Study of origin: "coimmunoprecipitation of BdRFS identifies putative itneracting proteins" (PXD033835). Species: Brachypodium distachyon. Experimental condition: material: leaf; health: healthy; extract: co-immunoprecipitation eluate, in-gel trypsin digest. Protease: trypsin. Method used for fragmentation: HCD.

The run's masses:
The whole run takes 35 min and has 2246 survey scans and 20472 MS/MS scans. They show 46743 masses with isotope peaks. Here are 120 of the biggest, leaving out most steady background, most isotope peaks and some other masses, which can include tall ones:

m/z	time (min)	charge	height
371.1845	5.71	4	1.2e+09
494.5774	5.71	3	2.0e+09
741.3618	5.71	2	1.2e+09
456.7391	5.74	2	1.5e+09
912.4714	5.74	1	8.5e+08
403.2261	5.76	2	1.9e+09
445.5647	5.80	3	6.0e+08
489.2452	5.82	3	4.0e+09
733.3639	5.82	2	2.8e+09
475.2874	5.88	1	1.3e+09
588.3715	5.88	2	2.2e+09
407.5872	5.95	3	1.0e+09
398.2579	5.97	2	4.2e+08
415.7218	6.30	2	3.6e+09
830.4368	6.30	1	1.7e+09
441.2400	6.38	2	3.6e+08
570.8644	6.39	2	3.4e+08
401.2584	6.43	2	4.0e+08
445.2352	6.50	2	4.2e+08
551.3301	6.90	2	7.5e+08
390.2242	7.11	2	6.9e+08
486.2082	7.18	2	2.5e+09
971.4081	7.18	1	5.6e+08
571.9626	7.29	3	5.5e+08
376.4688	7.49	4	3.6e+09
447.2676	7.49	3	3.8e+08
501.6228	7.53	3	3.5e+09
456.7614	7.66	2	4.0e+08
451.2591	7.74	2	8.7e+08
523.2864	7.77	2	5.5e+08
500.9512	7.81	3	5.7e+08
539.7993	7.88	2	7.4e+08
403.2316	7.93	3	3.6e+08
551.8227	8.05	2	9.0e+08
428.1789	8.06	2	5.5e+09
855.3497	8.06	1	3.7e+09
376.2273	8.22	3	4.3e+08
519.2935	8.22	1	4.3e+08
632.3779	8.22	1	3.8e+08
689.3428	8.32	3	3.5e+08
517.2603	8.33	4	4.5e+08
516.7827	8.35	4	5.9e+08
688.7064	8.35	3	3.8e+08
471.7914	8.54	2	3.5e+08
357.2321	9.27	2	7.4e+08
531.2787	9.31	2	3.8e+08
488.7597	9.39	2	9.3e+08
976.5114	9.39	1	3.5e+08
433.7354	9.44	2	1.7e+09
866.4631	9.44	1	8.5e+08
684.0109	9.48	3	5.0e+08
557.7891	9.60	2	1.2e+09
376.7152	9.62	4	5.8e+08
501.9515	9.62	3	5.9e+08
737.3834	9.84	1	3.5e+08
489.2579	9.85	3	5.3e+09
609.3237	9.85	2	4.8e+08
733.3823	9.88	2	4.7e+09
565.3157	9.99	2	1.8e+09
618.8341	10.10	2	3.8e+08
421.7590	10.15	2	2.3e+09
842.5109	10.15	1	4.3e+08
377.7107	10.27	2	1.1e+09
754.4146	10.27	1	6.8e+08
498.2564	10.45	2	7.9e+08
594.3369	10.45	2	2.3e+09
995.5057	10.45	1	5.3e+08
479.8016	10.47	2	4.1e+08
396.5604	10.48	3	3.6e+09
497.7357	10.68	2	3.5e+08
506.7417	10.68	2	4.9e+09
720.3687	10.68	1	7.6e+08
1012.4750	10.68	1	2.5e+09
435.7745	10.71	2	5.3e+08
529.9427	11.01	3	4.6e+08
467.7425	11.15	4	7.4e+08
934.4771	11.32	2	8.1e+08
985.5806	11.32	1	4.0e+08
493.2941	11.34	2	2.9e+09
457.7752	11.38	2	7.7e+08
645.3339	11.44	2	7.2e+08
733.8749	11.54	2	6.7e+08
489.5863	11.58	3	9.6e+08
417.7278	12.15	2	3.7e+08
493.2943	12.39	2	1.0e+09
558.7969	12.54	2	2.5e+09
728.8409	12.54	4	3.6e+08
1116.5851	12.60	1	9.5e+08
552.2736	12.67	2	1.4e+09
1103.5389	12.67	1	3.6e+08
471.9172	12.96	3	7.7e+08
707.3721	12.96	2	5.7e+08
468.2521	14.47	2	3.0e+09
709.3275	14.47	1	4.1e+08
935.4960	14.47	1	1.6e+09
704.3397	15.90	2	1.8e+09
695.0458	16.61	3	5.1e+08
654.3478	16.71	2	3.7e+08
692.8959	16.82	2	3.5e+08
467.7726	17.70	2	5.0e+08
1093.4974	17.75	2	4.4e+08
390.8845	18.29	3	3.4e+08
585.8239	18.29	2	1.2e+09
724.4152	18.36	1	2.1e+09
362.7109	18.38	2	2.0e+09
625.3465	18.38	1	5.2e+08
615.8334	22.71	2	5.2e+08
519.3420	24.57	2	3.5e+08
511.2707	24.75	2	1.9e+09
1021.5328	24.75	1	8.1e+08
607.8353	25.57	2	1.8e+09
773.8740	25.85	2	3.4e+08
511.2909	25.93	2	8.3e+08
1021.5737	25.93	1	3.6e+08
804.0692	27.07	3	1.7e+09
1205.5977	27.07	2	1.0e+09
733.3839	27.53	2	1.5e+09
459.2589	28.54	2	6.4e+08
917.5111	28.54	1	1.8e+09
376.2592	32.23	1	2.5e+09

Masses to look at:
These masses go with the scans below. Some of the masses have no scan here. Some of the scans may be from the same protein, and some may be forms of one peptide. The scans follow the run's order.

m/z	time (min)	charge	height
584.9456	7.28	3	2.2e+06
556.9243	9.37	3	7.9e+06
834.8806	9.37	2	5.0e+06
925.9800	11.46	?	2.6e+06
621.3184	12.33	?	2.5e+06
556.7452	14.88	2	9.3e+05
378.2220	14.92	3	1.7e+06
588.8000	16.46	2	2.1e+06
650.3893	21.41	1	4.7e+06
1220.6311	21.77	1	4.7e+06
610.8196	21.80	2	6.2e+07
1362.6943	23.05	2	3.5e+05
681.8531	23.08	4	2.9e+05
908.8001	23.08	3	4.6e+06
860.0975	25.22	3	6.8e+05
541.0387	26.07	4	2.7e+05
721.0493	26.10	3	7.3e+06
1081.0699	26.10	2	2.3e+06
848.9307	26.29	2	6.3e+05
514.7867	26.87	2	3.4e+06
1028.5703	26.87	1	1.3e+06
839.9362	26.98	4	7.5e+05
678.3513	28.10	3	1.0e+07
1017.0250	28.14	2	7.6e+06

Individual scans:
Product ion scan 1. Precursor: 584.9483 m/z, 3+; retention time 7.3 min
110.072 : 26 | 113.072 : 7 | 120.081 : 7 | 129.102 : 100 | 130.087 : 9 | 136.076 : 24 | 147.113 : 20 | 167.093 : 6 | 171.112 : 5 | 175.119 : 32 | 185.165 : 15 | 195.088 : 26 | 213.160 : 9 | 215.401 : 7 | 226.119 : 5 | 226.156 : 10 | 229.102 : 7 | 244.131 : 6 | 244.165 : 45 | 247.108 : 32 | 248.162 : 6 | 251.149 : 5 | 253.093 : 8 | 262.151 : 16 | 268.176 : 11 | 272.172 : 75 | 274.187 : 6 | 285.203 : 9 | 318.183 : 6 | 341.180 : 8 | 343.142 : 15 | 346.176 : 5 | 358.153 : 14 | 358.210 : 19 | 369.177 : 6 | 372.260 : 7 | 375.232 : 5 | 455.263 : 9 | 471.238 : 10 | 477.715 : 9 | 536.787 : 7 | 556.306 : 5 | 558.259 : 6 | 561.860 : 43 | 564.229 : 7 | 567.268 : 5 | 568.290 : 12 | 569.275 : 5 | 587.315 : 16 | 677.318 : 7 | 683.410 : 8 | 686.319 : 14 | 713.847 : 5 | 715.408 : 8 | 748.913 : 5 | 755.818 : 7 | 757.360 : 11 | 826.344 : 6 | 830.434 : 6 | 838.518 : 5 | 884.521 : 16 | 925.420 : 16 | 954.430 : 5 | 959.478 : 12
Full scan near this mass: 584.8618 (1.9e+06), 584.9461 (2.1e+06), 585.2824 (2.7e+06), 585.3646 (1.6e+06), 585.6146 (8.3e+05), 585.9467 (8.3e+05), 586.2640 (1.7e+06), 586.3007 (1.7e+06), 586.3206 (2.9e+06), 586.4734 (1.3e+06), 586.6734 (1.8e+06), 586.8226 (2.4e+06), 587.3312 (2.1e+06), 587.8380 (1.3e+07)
Peptide: GMTHHIYNLGAGNDPR
Estimated probability: 0.90
Next best: none
Protein: Heparanase-like protein 1 (LOC100827936, I1IH66)
Labelled peaks: imm. H 110.072 | imm. Y 136.076 | y1 175.119 | y2 272.172 | b8 2+ 477.715 | y5 558.259 | b5 564.229 | b6 677.318 | y7 686.319 | b8 954.430

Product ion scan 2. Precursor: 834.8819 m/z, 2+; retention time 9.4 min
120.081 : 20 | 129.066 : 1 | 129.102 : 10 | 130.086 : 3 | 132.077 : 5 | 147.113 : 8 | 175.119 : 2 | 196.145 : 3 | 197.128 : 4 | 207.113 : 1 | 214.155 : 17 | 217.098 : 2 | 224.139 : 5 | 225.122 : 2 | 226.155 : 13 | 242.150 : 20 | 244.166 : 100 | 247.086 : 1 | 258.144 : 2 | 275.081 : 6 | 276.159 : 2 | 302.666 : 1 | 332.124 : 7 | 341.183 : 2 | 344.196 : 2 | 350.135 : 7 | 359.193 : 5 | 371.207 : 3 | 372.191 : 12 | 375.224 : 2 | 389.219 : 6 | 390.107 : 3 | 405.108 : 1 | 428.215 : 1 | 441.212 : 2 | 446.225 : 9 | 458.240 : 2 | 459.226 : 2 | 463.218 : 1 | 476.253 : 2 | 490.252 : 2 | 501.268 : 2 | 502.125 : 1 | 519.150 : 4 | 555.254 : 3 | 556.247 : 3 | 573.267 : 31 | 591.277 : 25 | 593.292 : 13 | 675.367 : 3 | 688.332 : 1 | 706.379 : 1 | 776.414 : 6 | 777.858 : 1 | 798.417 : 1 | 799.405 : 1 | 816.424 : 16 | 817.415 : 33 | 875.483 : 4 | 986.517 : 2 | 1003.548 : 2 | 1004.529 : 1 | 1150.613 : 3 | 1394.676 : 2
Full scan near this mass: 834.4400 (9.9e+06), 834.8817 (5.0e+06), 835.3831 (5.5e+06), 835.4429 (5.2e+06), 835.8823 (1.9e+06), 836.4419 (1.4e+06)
Peptide: NC[Carbamidomethyl]DEFQVTGKDVEK
Estimated probability: 0.99
Next best: none
Protein: Aconitate hydratase (LOC100842898, I1HA00)
Labelled peaks: imm. F 120.081 | y1-H2O 129.102 | y1-NH3 130.086 | y1 147.113 | a2 247.086 | y2-H2O 258.144 | b2 275.081 | y2 276.159 | y3 375.224 | b3 390.107 | y4 490.252 | b4-NH3 502.125 | b4 519.150 | y6 675.367 | y7 776.414 | y13 2+ 777.858 | y8 875.483 | y9-NH3 986.517 | y9 1003.548 | y10 1150.613 | y12 1394.676

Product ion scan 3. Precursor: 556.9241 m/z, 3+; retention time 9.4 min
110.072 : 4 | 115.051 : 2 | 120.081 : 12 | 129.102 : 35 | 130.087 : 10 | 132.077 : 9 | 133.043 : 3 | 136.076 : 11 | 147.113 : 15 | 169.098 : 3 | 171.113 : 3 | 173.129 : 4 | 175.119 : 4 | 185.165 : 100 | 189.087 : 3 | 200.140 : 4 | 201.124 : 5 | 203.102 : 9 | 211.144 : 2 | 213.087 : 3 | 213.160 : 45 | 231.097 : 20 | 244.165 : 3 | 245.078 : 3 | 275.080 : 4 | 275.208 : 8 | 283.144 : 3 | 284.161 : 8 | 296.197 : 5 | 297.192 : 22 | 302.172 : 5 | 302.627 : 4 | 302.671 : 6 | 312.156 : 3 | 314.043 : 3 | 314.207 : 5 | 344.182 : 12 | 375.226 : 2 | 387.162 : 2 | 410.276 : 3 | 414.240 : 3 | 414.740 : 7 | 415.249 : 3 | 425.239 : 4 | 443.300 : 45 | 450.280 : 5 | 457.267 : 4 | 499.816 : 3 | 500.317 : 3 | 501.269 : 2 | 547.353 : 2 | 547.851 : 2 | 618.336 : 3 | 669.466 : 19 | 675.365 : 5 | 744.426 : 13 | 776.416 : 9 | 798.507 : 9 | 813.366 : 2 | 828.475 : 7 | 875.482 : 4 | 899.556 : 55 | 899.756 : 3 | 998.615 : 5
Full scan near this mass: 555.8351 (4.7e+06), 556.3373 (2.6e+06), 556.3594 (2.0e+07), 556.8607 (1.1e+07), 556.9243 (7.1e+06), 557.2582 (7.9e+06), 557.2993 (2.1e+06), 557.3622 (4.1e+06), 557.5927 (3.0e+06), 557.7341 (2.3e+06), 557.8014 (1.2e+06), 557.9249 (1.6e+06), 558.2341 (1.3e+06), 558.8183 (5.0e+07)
Same neutral mass as scan 2, in a different charge state and at about the same time. Recurring here: scan 2's b2, y1, y3, y6, y7 and y8.
Peptide: NC[Carbamidomethyl]DEFQVTGKDVEK
Estimated probability: 0.90
Next best: none
Protein: Aconitate hydratase (LOC100842898, I1HA00)
Labelled peaks: imm. F 120.081 | y1-H2O 129.102 | y1-NH3 130.087 | imm. C(cam) 133.043 | y1 147.113 | b2 275.080 | y3 375.226 | y5 618.336 | y6 675.365 | y7 776.416 | y8 875.482
Probably mixed in: IVTEILPAKK, 2+, precursor 556.36. Ions: b2 213.160 | y2 275.208 | b3 314.207 | y4 443.300 | y6 669.466 | y7 798.507 | y8 899.556

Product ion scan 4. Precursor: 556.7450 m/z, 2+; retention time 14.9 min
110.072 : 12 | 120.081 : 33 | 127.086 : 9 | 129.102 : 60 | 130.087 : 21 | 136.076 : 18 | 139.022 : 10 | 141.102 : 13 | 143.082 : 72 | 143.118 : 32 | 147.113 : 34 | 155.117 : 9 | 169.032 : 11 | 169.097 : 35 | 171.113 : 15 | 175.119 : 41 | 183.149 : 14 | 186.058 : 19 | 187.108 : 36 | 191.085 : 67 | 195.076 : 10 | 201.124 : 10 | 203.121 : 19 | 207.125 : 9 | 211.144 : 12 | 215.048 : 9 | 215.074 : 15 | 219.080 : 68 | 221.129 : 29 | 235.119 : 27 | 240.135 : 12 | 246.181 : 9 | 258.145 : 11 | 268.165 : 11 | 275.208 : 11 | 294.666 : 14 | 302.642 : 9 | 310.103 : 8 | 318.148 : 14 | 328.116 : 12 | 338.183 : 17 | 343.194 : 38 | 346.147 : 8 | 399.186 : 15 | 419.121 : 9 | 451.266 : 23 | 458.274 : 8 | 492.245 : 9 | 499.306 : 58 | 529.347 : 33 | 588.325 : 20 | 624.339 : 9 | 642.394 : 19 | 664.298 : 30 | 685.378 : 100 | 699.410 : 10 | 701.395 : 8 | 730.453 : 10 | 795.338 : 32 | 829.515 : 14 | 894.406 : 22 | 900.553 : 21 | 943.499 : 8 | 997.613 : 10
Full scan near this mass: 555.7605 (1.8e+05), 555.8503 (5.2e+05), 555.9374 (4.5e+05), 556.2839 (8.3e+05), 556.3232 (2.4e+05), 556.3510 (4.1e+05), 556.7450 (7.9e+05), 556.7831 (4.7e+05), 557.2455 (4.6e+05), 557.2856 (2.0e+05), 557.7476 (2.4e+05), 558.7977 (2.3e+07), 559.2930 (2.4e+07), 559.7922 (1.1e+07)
Peptide: SMVMGDDMVK
Estimated probability: 0.99
Next best: none
Protein: Glyceraldehyde-3-phosphate dehydrogenase (LOC100846055, A0A0Q3GPX9)
Labelled peaks: y1-H2O 129.102 | y1-NH3 130.087 | y1 147.113 | a2 191.085 | b2 219.080 | y2 246.181 | b3 318.148 | int MGDD 419.121 | y4 492.245 | y6 664.298 | y7 795.338 | y8 894.406

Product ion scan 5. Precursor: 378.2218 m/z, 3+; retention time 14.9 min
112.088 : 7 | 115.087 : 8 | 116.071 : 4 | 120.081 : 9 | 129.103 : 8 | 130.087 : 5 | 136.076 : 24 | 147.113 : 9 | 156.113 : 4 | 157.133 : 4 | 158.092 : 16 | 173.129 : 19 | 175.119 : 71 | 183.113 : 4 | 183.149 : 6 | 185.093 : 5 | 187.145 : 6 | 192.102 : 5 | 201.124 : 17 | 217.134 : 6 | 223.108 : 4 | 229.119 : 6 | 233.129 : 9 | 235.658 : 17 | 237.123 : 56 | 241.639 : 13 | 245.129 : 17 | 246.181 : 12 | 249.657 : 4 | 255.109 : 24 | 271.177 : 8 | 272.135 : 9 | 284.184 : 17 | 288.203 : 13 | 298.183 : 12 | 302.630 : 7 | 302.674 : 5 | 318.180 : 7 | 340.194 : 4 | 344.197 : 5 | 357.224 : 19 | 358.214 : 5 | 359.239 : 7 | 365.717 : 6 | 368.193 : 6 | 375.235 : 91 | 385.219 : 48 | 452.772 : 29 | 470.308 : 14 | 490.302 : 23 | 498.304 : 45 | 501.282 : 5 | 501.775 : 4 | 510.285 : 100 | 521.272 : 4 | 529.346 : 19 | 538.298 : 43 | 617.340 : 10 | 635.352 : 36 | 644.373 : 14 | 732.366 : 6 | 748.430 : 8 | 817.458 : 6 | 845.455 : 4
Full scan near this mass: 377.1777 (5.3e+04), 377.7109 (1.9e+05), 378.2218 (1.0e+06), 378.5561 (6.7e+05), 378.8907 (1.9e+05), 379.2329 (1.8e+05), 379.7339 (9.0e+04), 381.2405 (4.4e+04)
Peptide: IDRLPYSIR
Estimated probability: 0.99
Next best: none
Protein: Aconitate hydratase (LOC100842898, I1HA00)
Labelled peaks: imm. R-NH3 112.088 | imm. Y 136.076 | y1-NH3 158.092 | y1 175.119 | a2 201.124 | b2 229.119 | b4 2+ 249.657 | y2-NH3 271.177 | int DR 272.135 | y2 288.203 | b5 2+ 298.183 | y5 2+ 318.180 | a3 357.224 | y6-H2O 2+ 365.717 | b3-NH3 368.193 | y3 375.235 | b3 385.219 | y7 2+ 452.772 | a4 470.308 | b4 498.304 | y8-H2O 2+ 501.282 | y8-NH3 2+ 501.775 | y8 2+ 510.285 | y4-NH3 521.272 | y4 538.298 | y5-H2O 617.340 | y5 635.352 | y6 748.430 | a7 817.458 | b7 845.455

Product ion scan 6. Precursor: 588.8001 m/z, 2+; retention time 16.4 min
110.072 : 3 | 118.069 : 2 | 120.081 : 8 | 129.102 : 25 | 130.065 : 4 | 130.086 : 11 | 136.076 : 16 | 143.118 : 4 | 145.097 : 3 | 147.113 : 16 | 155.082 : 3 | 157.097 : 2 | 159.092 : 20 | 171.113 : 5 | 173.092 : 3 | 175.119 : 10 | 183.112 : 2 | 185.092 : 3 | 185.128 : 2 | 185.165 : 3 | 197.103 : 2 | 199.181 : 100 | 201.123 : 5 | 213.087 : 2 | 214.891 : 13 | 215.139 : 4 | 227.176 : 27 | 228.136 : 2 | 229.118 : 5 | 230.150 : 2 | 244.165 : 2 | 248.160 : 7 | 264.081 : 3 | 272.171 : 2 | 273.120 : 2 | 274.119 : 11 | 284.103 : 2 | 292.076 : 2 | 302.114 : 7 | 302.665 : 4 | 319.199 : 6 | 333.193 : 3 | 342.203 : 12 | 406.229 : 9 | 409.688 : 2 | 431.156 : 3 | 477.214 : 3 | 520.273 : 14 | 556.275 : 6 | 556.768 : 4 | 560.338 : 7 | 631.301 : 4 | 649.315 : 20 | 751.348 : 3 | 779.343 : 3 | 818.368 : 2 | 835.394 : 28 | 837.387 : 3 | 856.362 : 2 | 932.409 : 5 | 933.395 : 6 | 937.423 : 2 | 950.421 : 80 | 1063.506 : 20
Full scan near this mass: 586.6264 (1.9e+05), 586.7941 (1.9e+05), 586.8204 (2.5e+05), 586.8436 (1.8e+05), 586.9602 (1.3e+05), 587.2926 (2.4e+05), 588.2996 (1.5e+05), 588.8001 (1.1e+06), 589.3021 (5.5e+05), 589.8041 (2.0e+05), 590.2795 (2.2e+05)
Peptide: ILDWENSATK
Estimated probability: 0.99
Next best: none
Protein: Aconitate hydratase (LOC100842898, I1HA00)
Labelled peaks: y1-H2O 129.102 | y1-NH3 130.086 | int AT-CO 145.097 | y1 147.113 | int AT-H2O 155.082 | imm. W 159.092 | int AT 173.092 | a2 199.181 | int LD-CO 201.123 | b2 227.176 | int LD 229.118 | y2-H2O 230.150 | y2 248.160 | int NSA 273.120 | int DW-CO 274.119 | int DW 302.114 | y3 319.199 | b3 342.203 | y4 406.229 | y7-NH3 2+ 409.688 | int DWE 431.156 | y5 520.273 | y6-H2O 631.301 | y6 649.315 | y7-NH3 818.368 | y7 835.394 | y8-H2O 932.409 | y8-NH3 933.395 | y8 950.421 | y9 1063.506

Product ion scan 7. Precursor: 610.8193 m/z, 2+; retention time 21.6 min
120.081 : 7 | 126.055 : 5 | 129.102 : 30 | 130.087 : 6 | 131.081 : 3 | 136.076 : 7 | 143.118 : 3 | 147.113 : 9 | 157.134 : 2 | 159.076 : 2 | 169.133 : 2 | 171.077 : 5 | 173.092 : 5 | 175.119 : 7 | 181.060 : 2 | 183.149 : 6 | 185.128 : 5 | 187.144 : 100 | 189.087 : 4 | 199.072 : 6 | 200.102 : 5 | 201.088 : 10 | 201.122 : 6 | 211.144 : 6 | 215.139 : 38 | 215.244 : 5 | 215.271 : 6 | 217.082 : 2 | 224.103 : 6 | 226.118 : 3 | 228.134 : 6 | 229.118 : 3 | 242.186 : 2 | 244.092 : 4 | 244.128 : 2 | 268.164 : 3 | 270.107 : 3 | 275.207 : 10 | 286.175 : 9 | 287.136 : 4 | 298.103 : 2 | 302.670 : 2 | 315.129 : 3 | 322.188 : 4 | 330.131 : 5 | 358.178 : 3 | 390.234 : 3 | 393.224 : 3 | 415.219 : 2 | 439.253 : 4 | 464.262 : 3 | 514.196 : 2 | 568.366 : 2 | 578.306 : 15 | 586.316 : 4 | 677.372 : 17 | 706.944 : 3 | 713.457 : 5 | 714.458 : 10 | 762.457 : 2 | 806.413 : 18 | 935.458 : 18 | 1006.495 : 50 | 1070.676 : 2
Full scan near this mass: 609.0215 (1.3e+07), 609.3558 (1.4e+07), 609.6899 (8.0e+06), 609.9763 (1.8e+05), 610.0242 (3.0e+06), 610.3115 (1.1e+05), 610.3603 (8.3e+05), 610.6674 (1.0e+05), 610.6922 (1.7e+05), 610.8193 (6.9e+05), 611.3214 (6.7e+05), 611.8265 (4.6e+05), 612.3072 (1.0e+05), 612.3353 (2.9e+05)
Peptide: TLAEEVNAAFR
Estimated probability: 0.99
Next best: none
Protein: Glyceraldehyde-3-phosphate dehydrogenase (LOC100846055, A0A0Q3GPX9)
Labelled peaks: imm. F 120.081 | int LA-CO 157.134 | int AE-CO 173.092 | y1 175.119 | int LA 185.128 | a2 187.144 | int AE 201.088 | int EV-CO 201.122 | b2 215.139 | int EV 229.118 | b3-H2O 268.164 | b3 286.175 | y2 322.188 | int AEE 330.131 | y3 393.224 | b4 415.219 | y4 464.262 | y5 578.306 | y6 677.372 | y7 806.413 | y8 935.458 | y9 1006.495

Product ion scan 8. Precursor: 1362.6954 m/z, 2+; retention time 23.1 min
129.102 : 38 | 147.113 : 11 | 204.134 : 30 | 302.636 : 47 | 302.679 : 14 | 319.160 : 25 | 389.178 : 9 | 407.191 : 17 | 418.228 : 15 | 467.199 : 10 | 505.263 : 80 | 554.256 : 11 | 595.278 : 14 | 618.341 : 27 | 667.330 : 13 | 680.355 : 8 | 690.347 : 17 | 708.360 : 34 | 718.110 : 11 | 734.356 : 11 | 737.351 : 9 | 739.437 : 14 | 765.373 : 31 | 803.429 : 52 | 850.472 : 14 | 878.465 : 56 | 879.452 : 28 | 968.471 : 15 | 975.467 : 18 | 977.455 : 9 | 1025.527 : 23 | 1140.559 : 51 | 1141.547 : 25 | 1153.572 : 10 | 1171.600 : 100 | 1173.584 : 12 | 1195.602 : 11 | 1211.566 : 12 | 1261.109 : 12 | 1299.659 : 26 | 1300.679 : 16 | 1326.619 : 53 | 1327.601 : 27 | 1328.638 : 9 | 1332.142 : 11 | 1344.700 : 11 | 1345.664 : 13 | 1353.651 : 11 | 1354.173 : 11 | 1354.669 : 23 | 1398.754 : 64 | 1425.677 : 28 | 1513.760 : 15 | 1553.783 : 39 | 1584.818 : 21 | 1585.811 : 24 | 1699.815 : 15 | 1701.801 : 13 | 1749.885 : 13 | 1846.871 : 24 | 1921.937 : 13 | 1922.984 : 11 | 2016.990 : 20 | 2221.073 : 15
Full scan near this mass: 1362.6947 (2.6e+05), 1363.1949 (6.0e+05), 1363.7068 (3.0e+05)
Peptide: KYDSTLGIFDADVKPVGDNAISVDGK
Estimated probability: 0.99
Next best: none
Protein: Glyceraldehyde-3-phosphate dehydrogenase (LOC100846055, A0A0Q3GPX9)
Labelled peaks: y1-H2O 129.102 | y1 147.113 | y2 204.134 | y3 319.160 | b3-H2O 389.178 | b3 407.191 | y4 418.228 | y5 505.263 | int PVGDNA 554.256 | b5 595.278 | y6 618.341 | a6 680.355 | b6-H2O 690.347 | b6 708.360 | b7 765.373 | y8 803.429 | b8 878.465 | y10 975.467 | b9 1025.527 | b10 1140.559 | y12-H2O 1153.572 | y12 1171.600 | b24 2+ 1261.109 | b12 1326.619 | parent-NH3 2+ 1354.173 | parent-NH3 2+ isotope 1354.669 | y14 1398.754 | b13 1425.677 | y15 1513.760 | b14 1553.783 | y16 1584.818 | y16 isotope 1585.811 | b16 1749.885 | b18 1921.937 | y20 2016.990

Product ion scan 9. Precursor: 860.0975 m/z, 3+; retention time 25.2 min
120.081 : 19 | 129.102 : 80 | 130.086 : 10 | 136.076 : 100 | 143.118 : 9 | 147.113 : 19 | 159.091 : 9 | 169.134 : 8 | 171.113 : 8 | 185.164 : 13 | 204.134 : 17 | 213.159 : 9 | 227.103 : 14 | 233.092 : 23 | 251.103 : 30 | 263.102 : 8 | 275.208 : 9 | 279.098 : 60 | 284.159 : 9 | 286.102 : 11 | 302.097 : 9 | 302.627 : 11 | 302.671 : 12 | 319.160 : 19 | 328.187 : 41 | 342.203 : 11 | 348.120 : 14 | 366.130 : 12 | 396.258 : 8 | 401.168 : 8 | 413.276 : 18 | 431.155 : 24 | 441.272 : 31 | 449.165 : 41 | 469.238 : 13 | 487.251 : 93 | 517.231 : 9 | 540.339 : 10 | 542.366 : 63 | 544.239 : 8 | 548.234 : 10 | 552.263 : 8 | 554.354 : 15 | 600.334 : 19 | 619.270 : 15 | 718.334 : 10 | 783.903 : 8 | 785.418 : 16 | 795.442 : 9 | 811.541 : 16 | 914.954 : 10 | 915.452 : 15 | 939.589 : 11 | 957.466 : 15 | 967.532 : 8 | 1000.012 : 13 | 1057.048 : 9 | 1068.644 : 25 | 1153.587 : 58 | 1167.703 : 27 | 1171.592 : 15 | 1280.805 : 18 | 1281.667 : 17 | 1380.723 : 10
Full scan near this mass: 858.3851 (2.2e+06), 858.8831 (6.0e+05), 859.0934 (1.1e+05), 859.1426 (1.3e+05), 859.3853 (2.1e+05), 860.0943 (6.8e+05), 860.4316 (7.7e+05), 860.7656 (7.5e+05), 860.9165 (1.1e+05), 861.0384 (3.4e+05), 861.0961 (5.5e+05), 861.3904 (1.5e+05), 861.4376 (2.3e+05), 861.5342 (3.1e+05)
Compared with scan 8, this peptide measures about 146.11 Da lighter. Recurring here: that scan's y1, y2 and y3.
Peptide: YDSTLGIFDADVKPVGDNAIS[Dehydrated]VDGK
Estimated probability: 0.85
Next best: none
Protein: Glyceraldehyde-3-phosphate dehydrogenase (LOC100846055, A0A0Q3GPX9)
Labelled peaks: imm. F 120.081 | y1-H2O 129.102 | y1-NH3 130.086 | imm. Y 136.076 | int LG-CO 143.118 | y1 147.113 | int LG 171.113 | y2 204.134 | a2 251.103 | int FD 263.102 | b2 279.098 | int DAD 302.097 | y3 319.160 | b3-H2O 348.120 | b3 366.130 | int DADV 401.168 | b4-H2O 449.165 | y5-H2O 469.238 | y5 487.251 | y6 600.334 | b6-H2O 619.270 | y16 2+ 783.903 | y8 785.418 | y18 2+ 914.954 | y18 2+ isotope 915.452 | y10 957.466 | y20 2+ 1000.012 | y12 1153.587 | y13 1281.667

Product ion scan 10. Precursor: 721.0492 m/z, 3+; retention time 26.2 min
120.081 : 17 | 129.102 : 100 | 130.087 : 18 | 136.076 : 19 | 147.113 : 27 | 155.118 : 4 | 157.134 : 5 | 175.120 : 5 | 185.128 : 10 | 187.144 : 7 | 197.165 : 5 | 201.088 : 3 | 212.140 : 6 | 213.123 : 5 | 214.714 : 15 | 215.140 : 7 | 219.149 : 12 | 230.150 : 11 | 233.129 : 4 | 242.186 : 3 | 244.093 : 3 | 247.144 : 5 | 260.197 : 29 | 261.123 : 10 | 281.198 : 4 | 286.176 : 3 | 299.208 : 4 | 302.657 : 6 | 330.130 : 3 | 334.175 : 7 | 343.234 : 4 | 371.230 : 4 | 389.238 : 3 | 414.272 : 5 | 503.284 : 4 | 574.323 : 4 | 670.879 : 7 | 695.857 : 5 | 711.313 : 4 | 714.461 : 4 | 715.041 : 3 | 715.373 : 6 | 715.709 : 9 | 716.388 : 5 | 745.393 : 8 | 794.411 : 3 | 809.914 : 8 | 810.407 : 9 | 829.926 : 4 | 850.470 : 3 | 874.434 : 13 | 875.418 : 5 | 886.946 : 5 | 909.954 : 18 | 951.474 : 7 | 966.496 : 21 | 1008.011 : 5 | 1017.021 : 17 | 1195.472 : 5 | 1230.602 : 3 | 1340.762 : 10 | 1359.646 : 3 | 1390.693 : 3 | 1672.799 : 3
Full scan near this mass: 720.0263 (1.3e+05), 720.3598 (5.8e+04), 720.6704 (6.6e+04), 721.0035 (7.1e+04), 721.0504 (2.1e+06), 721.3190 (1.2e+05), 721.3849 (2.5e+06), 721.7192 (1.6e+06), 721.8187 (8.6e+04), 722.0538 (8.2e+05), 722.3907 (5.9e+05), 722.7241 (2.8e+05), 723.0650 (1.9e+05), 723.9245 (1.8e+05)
Peptide: KTLAEEVNAAFRDAAANELK
Estimated probability: 0.99
Next best: none
Protein: Glyceraldehyde-3-phosphate dehydrogenase (LOC100846055, A0A0Q3GPX9)
Labelled peaks: imm. F 120.081 | y1-H2O 129.102 | y1-NH3 130.087 | y1 147.113 | int LA-CO 157.134 | int LA 185.128 | int TL-CO 187.144 | int AE 201.088 | b2-H2O 212.140 | b2-NH3 213.123 | int TL 215.140 | b2 230.150 | y2-H2O 242.186 | int NE 244.093 | y2 260.197 | int TLA 286.176 | int AEE 330.130 | b3 343.234 | y3-H2O 371.230 | y3 389.238 | b4 414.272 | y4 503.284 | y5 574.323 | y13 2+ 695.857 | parent-H2O 3+ 715.041 | parent-NH3 3+ 715.373 | parent-NH3 3+ isotope 715.709 | y7 716.388 | y14 2+ 745.393 | b15 2+ 794.411 | y15 2+ 809.914 | b16 2+ 829.926 | y16 2+ 874.434 | b17 2+ 886.946 | y17 2+ 909.954 | b18 2+ 951.474 | y18 2+ 966.496 | b19 2+ 1008.011 | y19 2+ 1017.021 | y13 1390.693

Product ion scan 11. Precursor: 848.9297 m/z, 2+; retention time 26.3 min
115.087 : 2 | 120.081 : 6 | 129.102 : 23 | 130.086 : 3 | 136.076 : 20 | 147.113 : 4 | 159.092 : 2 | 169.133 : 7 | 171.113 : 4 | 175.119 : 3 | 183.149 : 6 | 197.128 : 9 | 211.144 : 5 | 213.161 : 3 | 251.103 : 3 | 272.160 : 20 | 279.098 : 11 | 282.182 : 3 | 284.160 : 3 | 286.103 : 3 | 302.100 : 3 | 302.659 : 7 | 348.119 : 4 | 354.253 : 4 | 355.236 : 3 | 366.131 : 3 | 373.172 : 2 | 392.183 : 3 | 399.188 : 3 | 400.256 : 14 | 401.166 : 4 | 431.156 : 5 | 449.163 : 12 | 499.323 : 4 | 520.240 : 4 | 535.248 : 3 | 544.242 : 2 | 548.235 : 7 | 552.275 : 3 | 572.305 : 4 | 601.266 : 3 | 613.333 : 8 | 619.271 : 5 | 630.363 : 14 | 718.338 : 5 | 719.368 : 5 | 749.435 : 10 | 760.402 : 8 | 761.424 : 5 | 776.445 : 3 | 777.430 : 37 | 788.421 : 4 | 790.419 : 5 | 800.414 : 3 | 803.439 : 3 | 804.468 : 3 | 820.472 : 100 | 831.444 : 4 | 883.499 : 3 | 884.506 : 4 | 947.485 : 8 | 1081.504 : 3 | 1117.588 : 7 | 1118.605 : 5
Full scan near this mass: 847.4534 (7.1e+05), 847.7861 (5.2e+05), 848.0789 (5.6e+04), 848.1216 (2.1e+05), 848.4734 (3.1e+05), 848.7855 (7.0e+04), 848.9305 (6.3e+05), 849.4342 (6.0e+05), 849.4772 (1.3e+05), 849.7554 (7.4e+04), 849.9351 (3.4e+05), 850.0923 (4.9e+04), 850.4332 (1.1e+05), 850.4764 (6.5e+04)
Compared with scan 9, this peptide measures about 881.43 Da lighter. Shared peaks include that scan's b2 and b3. Shifted by that mass: that scan's y12 to 272.160 (y3 here).
Peptide: YDSTLGIFDADVKPVG
Estimated probability: 0.99
Next best: none
Protein: Glyceraldehyde-3-phosphate dehydrogenase (LOC100846055, A0A0Q3GPX9)
Labelled peaks: imm. F 120.081 | imm. Y 136.076 | a2 251.103 | y3 272.160 | b2 279.098 | int DAD 302.100 | b3-H2O 348.119 | b3 366.131 | y4 400.256 | int DADV 401.166 | b4-H2O 449.163 | y5 499.323 | b6-H2O 619.271 | y8 800.414 | y9 947.485 | y11 1117.588

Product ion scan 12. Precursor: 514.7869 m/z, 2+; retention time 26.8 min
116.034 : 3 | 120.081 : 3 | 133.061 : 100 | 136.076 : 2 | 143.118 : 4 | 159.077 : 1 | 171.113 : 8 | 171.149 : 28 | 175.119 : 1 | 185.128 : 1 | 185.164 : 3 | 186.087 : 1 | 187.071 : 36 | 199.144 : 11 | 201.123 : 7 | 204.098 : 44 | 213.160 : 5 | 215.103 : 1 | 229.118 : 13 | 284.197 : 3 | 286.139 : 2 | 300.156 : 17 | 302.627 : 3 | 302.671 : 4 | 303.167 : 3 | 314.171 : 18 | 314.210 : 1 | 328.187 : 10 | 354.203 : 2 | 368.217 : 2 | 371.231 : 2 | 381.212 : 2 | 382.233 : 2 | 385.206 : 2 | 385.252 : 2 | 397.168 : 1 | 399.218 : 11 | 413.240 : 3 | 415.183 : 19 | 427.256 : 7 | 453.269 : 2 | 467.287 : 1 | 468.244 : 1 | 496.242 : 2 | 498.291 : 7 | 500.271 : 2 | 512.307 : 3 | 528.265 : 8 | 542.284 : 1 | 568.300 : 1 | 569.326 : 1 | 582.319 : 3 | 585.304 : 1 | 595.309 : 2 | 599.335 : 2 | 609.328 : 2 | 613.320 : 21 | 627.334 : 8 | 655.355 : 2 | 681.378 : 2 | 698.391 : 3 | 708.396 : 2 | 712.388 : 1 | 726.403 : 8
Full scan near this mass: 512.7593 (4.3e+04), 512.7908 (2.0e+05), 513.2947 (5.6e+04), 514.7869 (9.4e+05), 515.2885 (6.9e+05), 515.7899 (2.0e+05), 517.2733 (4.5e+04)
Peptide: VVDLADIVAN
Estimated probability: 0.99
Next best: none
Protein: Glyceraldehyde-3-phosphate dehydrogenase (LOC100846055, A0A0Q3GPX9)
Labelled peaks: y1-NH3 116.034 | y1 133.061 | int VA-CO 143.118 | int VA 171.113 | a2 171.149 | int LA 185.128 | int IV-CO 185.164 | y2-H2O 186.087 | y2-NH3 187.071 | b2 199.144 | int DL-CO 201.123 | y2 204.098 | int IV 213.160 | int VD 215.103 | int DL 229.118 | int IVA 284.197 | y3-NH3 286.139 | int DLA 300.156 | y3 303.167 | b3 314.171 | int VDL 328.187 | int LADI 413.240 | int DLAD 415.183 | b4 427.256 | b5 498.291 | b6-H2O 595.309 | b6 613.320 | b7-H2O 708.396 | b7 726.403

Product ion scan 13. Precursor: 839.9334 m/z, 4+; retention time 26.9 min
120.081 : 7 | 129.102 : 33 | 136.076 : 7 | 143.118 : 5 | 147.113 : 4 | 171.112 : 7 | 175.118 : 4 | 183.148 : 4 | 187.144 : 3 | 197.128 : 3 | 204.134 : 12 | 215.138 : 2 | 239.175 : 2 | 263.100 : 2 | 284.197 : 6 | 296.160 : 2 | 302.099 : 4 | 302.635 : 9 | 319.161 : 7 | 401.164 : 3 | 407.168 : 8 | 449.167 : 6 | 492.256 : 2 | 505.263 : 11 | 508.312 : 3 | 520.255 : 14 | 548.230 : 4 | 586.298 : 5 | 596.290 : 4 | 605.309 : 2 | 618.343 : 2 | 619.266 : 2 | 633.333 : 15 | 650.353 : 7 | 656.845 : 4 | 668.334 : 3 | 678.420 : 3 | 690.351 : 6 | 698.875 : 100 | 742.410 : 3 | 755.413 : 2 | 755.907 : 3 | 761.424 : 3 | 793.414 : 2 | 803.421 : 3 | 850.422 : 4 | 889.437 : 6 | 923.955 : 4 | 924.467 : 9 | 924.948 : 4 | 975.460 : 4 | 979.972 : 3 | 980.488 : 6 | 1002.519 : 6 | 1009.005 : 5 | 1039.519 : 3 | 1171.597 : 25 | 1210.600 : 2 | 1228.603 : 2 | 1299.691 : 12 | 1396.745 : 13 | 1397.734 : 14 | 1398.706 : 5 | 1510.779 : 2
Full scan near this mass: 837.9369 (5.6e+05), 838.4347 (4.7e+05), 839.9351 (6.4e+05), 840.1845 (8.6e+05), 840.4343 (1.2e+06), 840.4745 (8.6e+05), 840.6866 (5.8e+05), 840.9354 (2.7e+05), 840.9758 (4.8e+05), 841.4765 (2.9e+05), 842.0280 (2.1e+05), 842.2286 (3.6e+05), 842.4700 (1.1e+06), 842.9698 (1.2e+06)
Compared with scan 8, the neutral mass is about 632.33 Da heavier. Recurring here: that scan's y1, y2, y3, y5, y6, y8, y10 and y12. Moved by the same mass: scan 8's b3 to 1039.519 (b9 here), b8 to 1510.779 (b14 here).
Peptide: [Gln->pyro-Glu]-QASHLLKYDSTLGIFDADVKPVGDNAISVDGK
Estimated probability: 0.99
Next best: none
Protein: Glyceraldehyde-3-phosphate dehydrogenase (LOC100846055, A0A0Q3GPX9)
Labelled peaks: imm. F 120.081 | y1-H2O 129.102 | imm. Y 136.076 | int LG-CO 143.118 | y1 147.113 | int LG 171.112 | int TL-CO 187.144 | int PV 197.128 | y2 204.134 | int TL 215.138 | int FD 263.100 | int LGI 284.197 | int DAD 302.099 | y3 319.161 | int DADV 401.164 | b4 407.168 | int FDAD 449.167 | a5 492.256 | y5 505.263 | b5 520.255 | y12 2+ 586.298 | b11-H2O 2+ 605.309 | y6 618.343 | b6 633.333 | y13 2+ 650.353 | b13-H2O 2+ 690.351 | b14 2+ 755.907 | b7 761.424 | y8 803.421 | y17 2+ 850.422 | y18 2+ 923.955 | y10 975.460 | b18 2+ 979.972 | y19 2+ 980.488 | y20 2+ 1009.005 | b9 1039.519 | y12 1171.597 | y13 1299.691 | b13 1397.734 | b14 1510.779

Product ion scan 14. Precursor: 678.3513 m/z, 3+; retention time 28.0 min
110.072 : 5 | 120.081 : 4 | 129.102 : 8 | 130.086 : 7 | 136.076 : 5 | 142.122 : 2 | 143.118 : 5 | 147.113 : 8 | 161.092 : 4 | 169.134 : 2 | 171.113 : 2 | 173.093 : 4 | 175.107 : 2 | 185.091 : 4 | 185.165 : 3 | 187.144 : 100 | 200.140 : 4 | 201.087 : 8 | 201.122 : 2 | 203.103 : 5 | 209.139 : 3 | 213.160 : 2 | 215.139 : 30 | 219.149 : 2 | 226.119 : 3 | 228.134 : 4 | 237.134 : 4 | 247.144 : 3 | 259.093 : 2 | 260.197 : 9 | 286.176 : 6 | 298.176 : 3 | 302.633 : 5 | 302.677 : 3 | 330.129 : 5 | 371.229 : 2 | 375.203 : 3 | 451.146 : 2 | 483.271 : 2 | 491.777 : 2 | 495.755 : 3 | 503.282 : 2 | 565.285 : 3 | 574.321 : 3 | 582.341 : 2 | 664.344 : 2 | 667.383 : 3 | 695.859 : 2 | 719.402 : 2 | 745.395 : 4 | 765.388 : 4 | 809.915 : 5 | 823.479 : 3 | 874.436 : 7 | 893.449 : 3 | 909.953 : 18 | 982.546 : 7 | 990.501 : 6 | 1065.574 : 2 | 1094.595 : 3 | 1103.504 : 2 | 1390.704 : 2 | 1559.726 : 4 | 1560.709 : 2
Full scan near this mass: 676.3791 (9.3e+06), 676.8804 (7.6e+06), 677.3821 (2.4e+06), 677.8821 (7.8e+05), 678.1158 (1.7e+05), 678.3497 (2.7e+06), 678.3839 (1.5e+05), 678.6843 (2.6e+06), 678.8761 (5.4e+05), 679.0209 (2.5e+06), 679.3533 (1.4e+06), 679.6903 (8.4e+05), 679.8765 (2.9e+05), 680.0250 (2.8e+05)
Against scan 10, this peptide measures about 128.09 Da lighter. The peaks in common include that scan's y4, y5, y13, y13 2+, y14 2+, y15 2+, y16 2+ and y17 2+. Moved by the same mass: that scan's b3 to 215.139 (b2 here), b4 to 286.176 (b3 here).
Peptide: TLAEEVNAAFRDAAANELK
Estimated probability: 0.99
Next best: none
Protein: Glyceraldehyde-3-phosphate dehydrogenase (LOC100846055, A0A0Q3GPX9)
Labelled peaks: imm. F 120.081 | y1-H2O 129.102 | y1-NH3 130.086 | y1 147.113 | int AE-CO 173.093 | a2 187.144 | int AE 201.087 | b2 215.139 | int EE 259.093 | y2 260.197 | b3 286.176 | int AEE 330.129 | y3-H2O 371.229 | y4 503.282 | y5 574.321 | y13 2+ 695.859 | y14 2+ 745.395 | y15 2+ 809.915 | y16 2+ 874.436 | y17 2+ 909.953 | y13 1390.704

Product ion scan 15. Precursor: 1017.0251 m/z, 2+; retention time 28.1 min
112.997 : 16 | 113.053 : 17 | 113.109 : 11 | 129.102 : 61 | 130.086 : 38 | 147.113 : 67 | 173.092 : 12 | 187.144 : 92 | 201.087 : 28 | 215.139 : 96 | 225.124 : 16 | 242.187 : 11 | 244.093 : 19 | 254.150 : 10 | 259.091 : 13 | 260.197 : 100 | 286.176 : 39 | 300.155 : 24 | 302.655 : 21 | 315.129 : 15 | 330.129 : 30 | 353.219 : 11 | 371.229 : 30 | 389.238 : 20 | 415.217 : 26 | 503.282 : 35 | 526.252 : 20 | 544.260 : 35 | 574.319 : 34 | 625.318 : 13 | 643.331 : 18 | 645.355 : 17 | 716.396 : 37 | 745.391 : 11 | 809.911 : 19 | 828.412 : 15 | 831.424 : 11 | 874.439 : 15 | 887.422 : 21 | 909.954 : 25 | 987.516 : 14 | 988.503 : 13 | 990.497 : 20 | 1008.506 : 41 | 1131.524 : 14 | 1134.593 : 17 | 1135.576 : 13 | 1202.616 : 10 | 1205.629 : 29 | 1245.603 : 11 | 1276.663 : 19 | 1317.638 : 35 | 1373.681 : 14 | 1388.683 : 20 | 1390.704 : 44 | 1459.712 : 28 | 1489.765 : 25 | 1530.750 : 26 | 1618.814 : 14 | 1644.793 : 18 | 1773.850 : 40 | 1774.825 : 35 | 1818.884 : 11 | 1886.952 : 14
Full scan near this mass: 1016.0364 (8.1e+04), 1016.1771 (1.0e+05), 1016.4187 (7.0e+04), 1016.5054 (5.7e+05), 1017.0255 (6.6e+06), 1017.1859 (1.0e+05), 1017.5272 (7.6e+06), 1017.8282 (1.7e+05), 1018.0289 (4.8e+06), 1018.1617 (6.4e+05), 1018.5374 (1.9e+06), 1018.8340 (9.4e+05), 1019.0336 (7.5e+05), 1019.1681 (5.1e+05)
The same neutral mass as scan 14, in a different charge state and at about the same time. The peaks in common include scan 14's y2, y4, y5, y13, y14 2+, y15 2+, y16 2+ and y17 2+.
Peptide: TLAEEVNAAFRDAAANELK
Estimated probability: 0.99
Next best: none
Protein: Glyceraldehyde-3-phosphate dehydrogenase (LOC100846055, A0A0Q3GPX9)
Labelled peaks: y1-H2O 129.102 | y1-NH3 130.086 | y1 147.113 | int AE-CO 173.092 | a2 187.144 | int AE 201.087 | b2 215.139 | y2-H2O 242.187 | int NE 244.093 | int EE 259.091 | y2 260.197 | b3 286.176 | int ANE 315.129 | int AEE 330.129 | y3-H2O 371.229 | y3 389.238 | b4 415.217 | y4 503.282 | b5-H2O 526.252 | b5 544.260 | y5 574.319 | b6-H2O 625.318 | b6 643.331 | y6 645.355 | y7 716.396 | y14 2+ 745.391 | y15 2+ 809.911 | b8 828.412 | y8 831.424 | y16 2+ 874.439 | b17 2+ 887.422 | y17 2+ 909.954 | y9 987.516 | parent-NH3 2+ 1008.506 | y10 1134.593 | b11 1202.616 | y11 1205.629 | y12 1276.663 | b12 1317.638 | y13-NH3 1373.681 | b13 1388.683 | y13 1390.704 | b14 1459.712 | y14 1489.765 | b15 1530.750 | y15 1618.814 | b16 1644.793 | b17 1773.850 | y17 1818.884

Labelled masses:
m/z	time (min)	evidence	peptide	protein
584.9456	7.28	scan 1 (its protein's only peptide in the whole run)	GMTHHIYNLGAGNDPR	Heparanase-like protein 1 (I1IH66) (rests on one peptide)
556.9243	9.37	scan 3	NC[Carbamidomethyl]DEFQVTGKDVEK	Aconitate hydratase (I1HA00)
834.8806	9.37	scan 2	NC[Carbamidomethyl]DEFQVTGKDVEK	Aconitate hydratase (I1HA00)
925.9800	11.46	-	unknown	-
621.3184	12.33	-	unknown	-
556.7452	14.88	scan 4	SMVMGDDMVK	Glyceraldehyde-3-phosphate dehydrogenase (A0A0Q3GPX9)
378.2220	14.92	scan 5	IDRLPYSIR	Aconitate hydratase (I1HA00)
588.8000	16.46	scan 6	ILDWENSATK	Aconitate hydratase (I1HA00)
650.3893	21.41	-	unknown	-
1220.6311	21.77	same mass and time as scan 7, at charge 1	TLAEEVNAAFR	Glyceraldehyde-3-phosphate dehydrogenase (A0A0Q3GPX9)
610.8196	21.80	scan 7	TLAEEVNAAFR	Glyceraldehyde-3-phosphate dehydrogenase (A0A0Q3GPX9)
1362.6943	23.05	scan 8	KYDSTLGIFDADVKPVGDNAISVDGK	Glyceraldehyde-3-phosphate dehydrogenase (A0A0Q3GPX9)
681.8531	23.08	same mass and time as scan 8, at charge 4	KYDSTLGIFDADVKPVGDNAISVDGK	Glyceraldehyde-3-phosphate dehydrogenase (A0A0Q3GPX9)
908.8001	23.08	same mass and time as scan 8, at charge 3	KYDSTLGIFDADVKPVGDNAISVDGK	Glyceraldehyde-3-phosphate dehydrogenase (A0A0Q3GPX9)
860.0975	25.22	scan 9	YDSTLGIFDADVKPVGDNAIS[Dehydrated]VDGK	Glyceraldehyde-3-phosphate dehydrogenase (A0A0Q3GPX9)
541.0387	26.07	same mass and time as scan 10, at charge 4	KTLAEEVNAAFRDAAANELK	Glyceraldehyde-3-phosphate dehydrogenase (A0A0Q3GPX9)
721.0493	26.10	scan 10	KTLAEEVNAAFRDAAANELK	Glyceraldehyde-3-phosphate dehydrogenase (A0A0Q3GPX9)
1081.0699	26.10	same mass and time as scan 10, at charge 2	KTLAEEVNAAFRDAAANELK	Glyceraldehyde-3-phosphate dehydrogenase (A0A0Q3GPX9)
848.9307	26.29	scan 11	YDSTLGIFDADVKPVG	Glyceraldehyde-3-phosphate dehydrogenase (A0A0Q3GPX9)
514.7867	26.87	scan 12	VVDLADIVAN	Glyceraldehyde-3-phosphate dehydrogenase (A0A0Q3GPX9)
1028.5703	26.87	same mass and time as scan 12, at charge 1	VVDLADIVAN	Glyceraldehyde-3-phosphate dehydrogenase (A0A0Q3GPX9)
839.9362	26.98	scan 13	[Gln->pyro-Glu]-QASHLLKYDSTLGIFDADVKPVGDNAISVDGK	Glyceraldehyde-3-phosphate dehydrogenase (A0A0Q3GPX9)
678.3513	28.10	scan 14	TLAEEVNAAFRDAAANELK	Glyceraldehyde-3-phosphate dehydrogenase (A0A0Q3GPX9)
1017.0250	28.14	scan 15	TLAEEVNAAFRDAAANELK	Glyceraldehyde-3-phosphate dehydrogenase (A0A0Q3GPX9)

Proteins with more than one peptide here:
- Scans 2, 3, 5 and 6: 3 peptides of Aconitate hydratase (LOC100842898, I1HA00). These scans cover residues 131-139 and 148-171 of its 994 residues.
- Scans 4, 7, 8, 9, 10, 11, 12, 13, 14 and 15: 9 peptides of Glyceraldehyde-3-phosphate dehydrogenase (LOC100846055, A0A0Q3GPX9). These scans cover residues 116-147, 327-346, 375-384 and 399-408 of its 411 residues.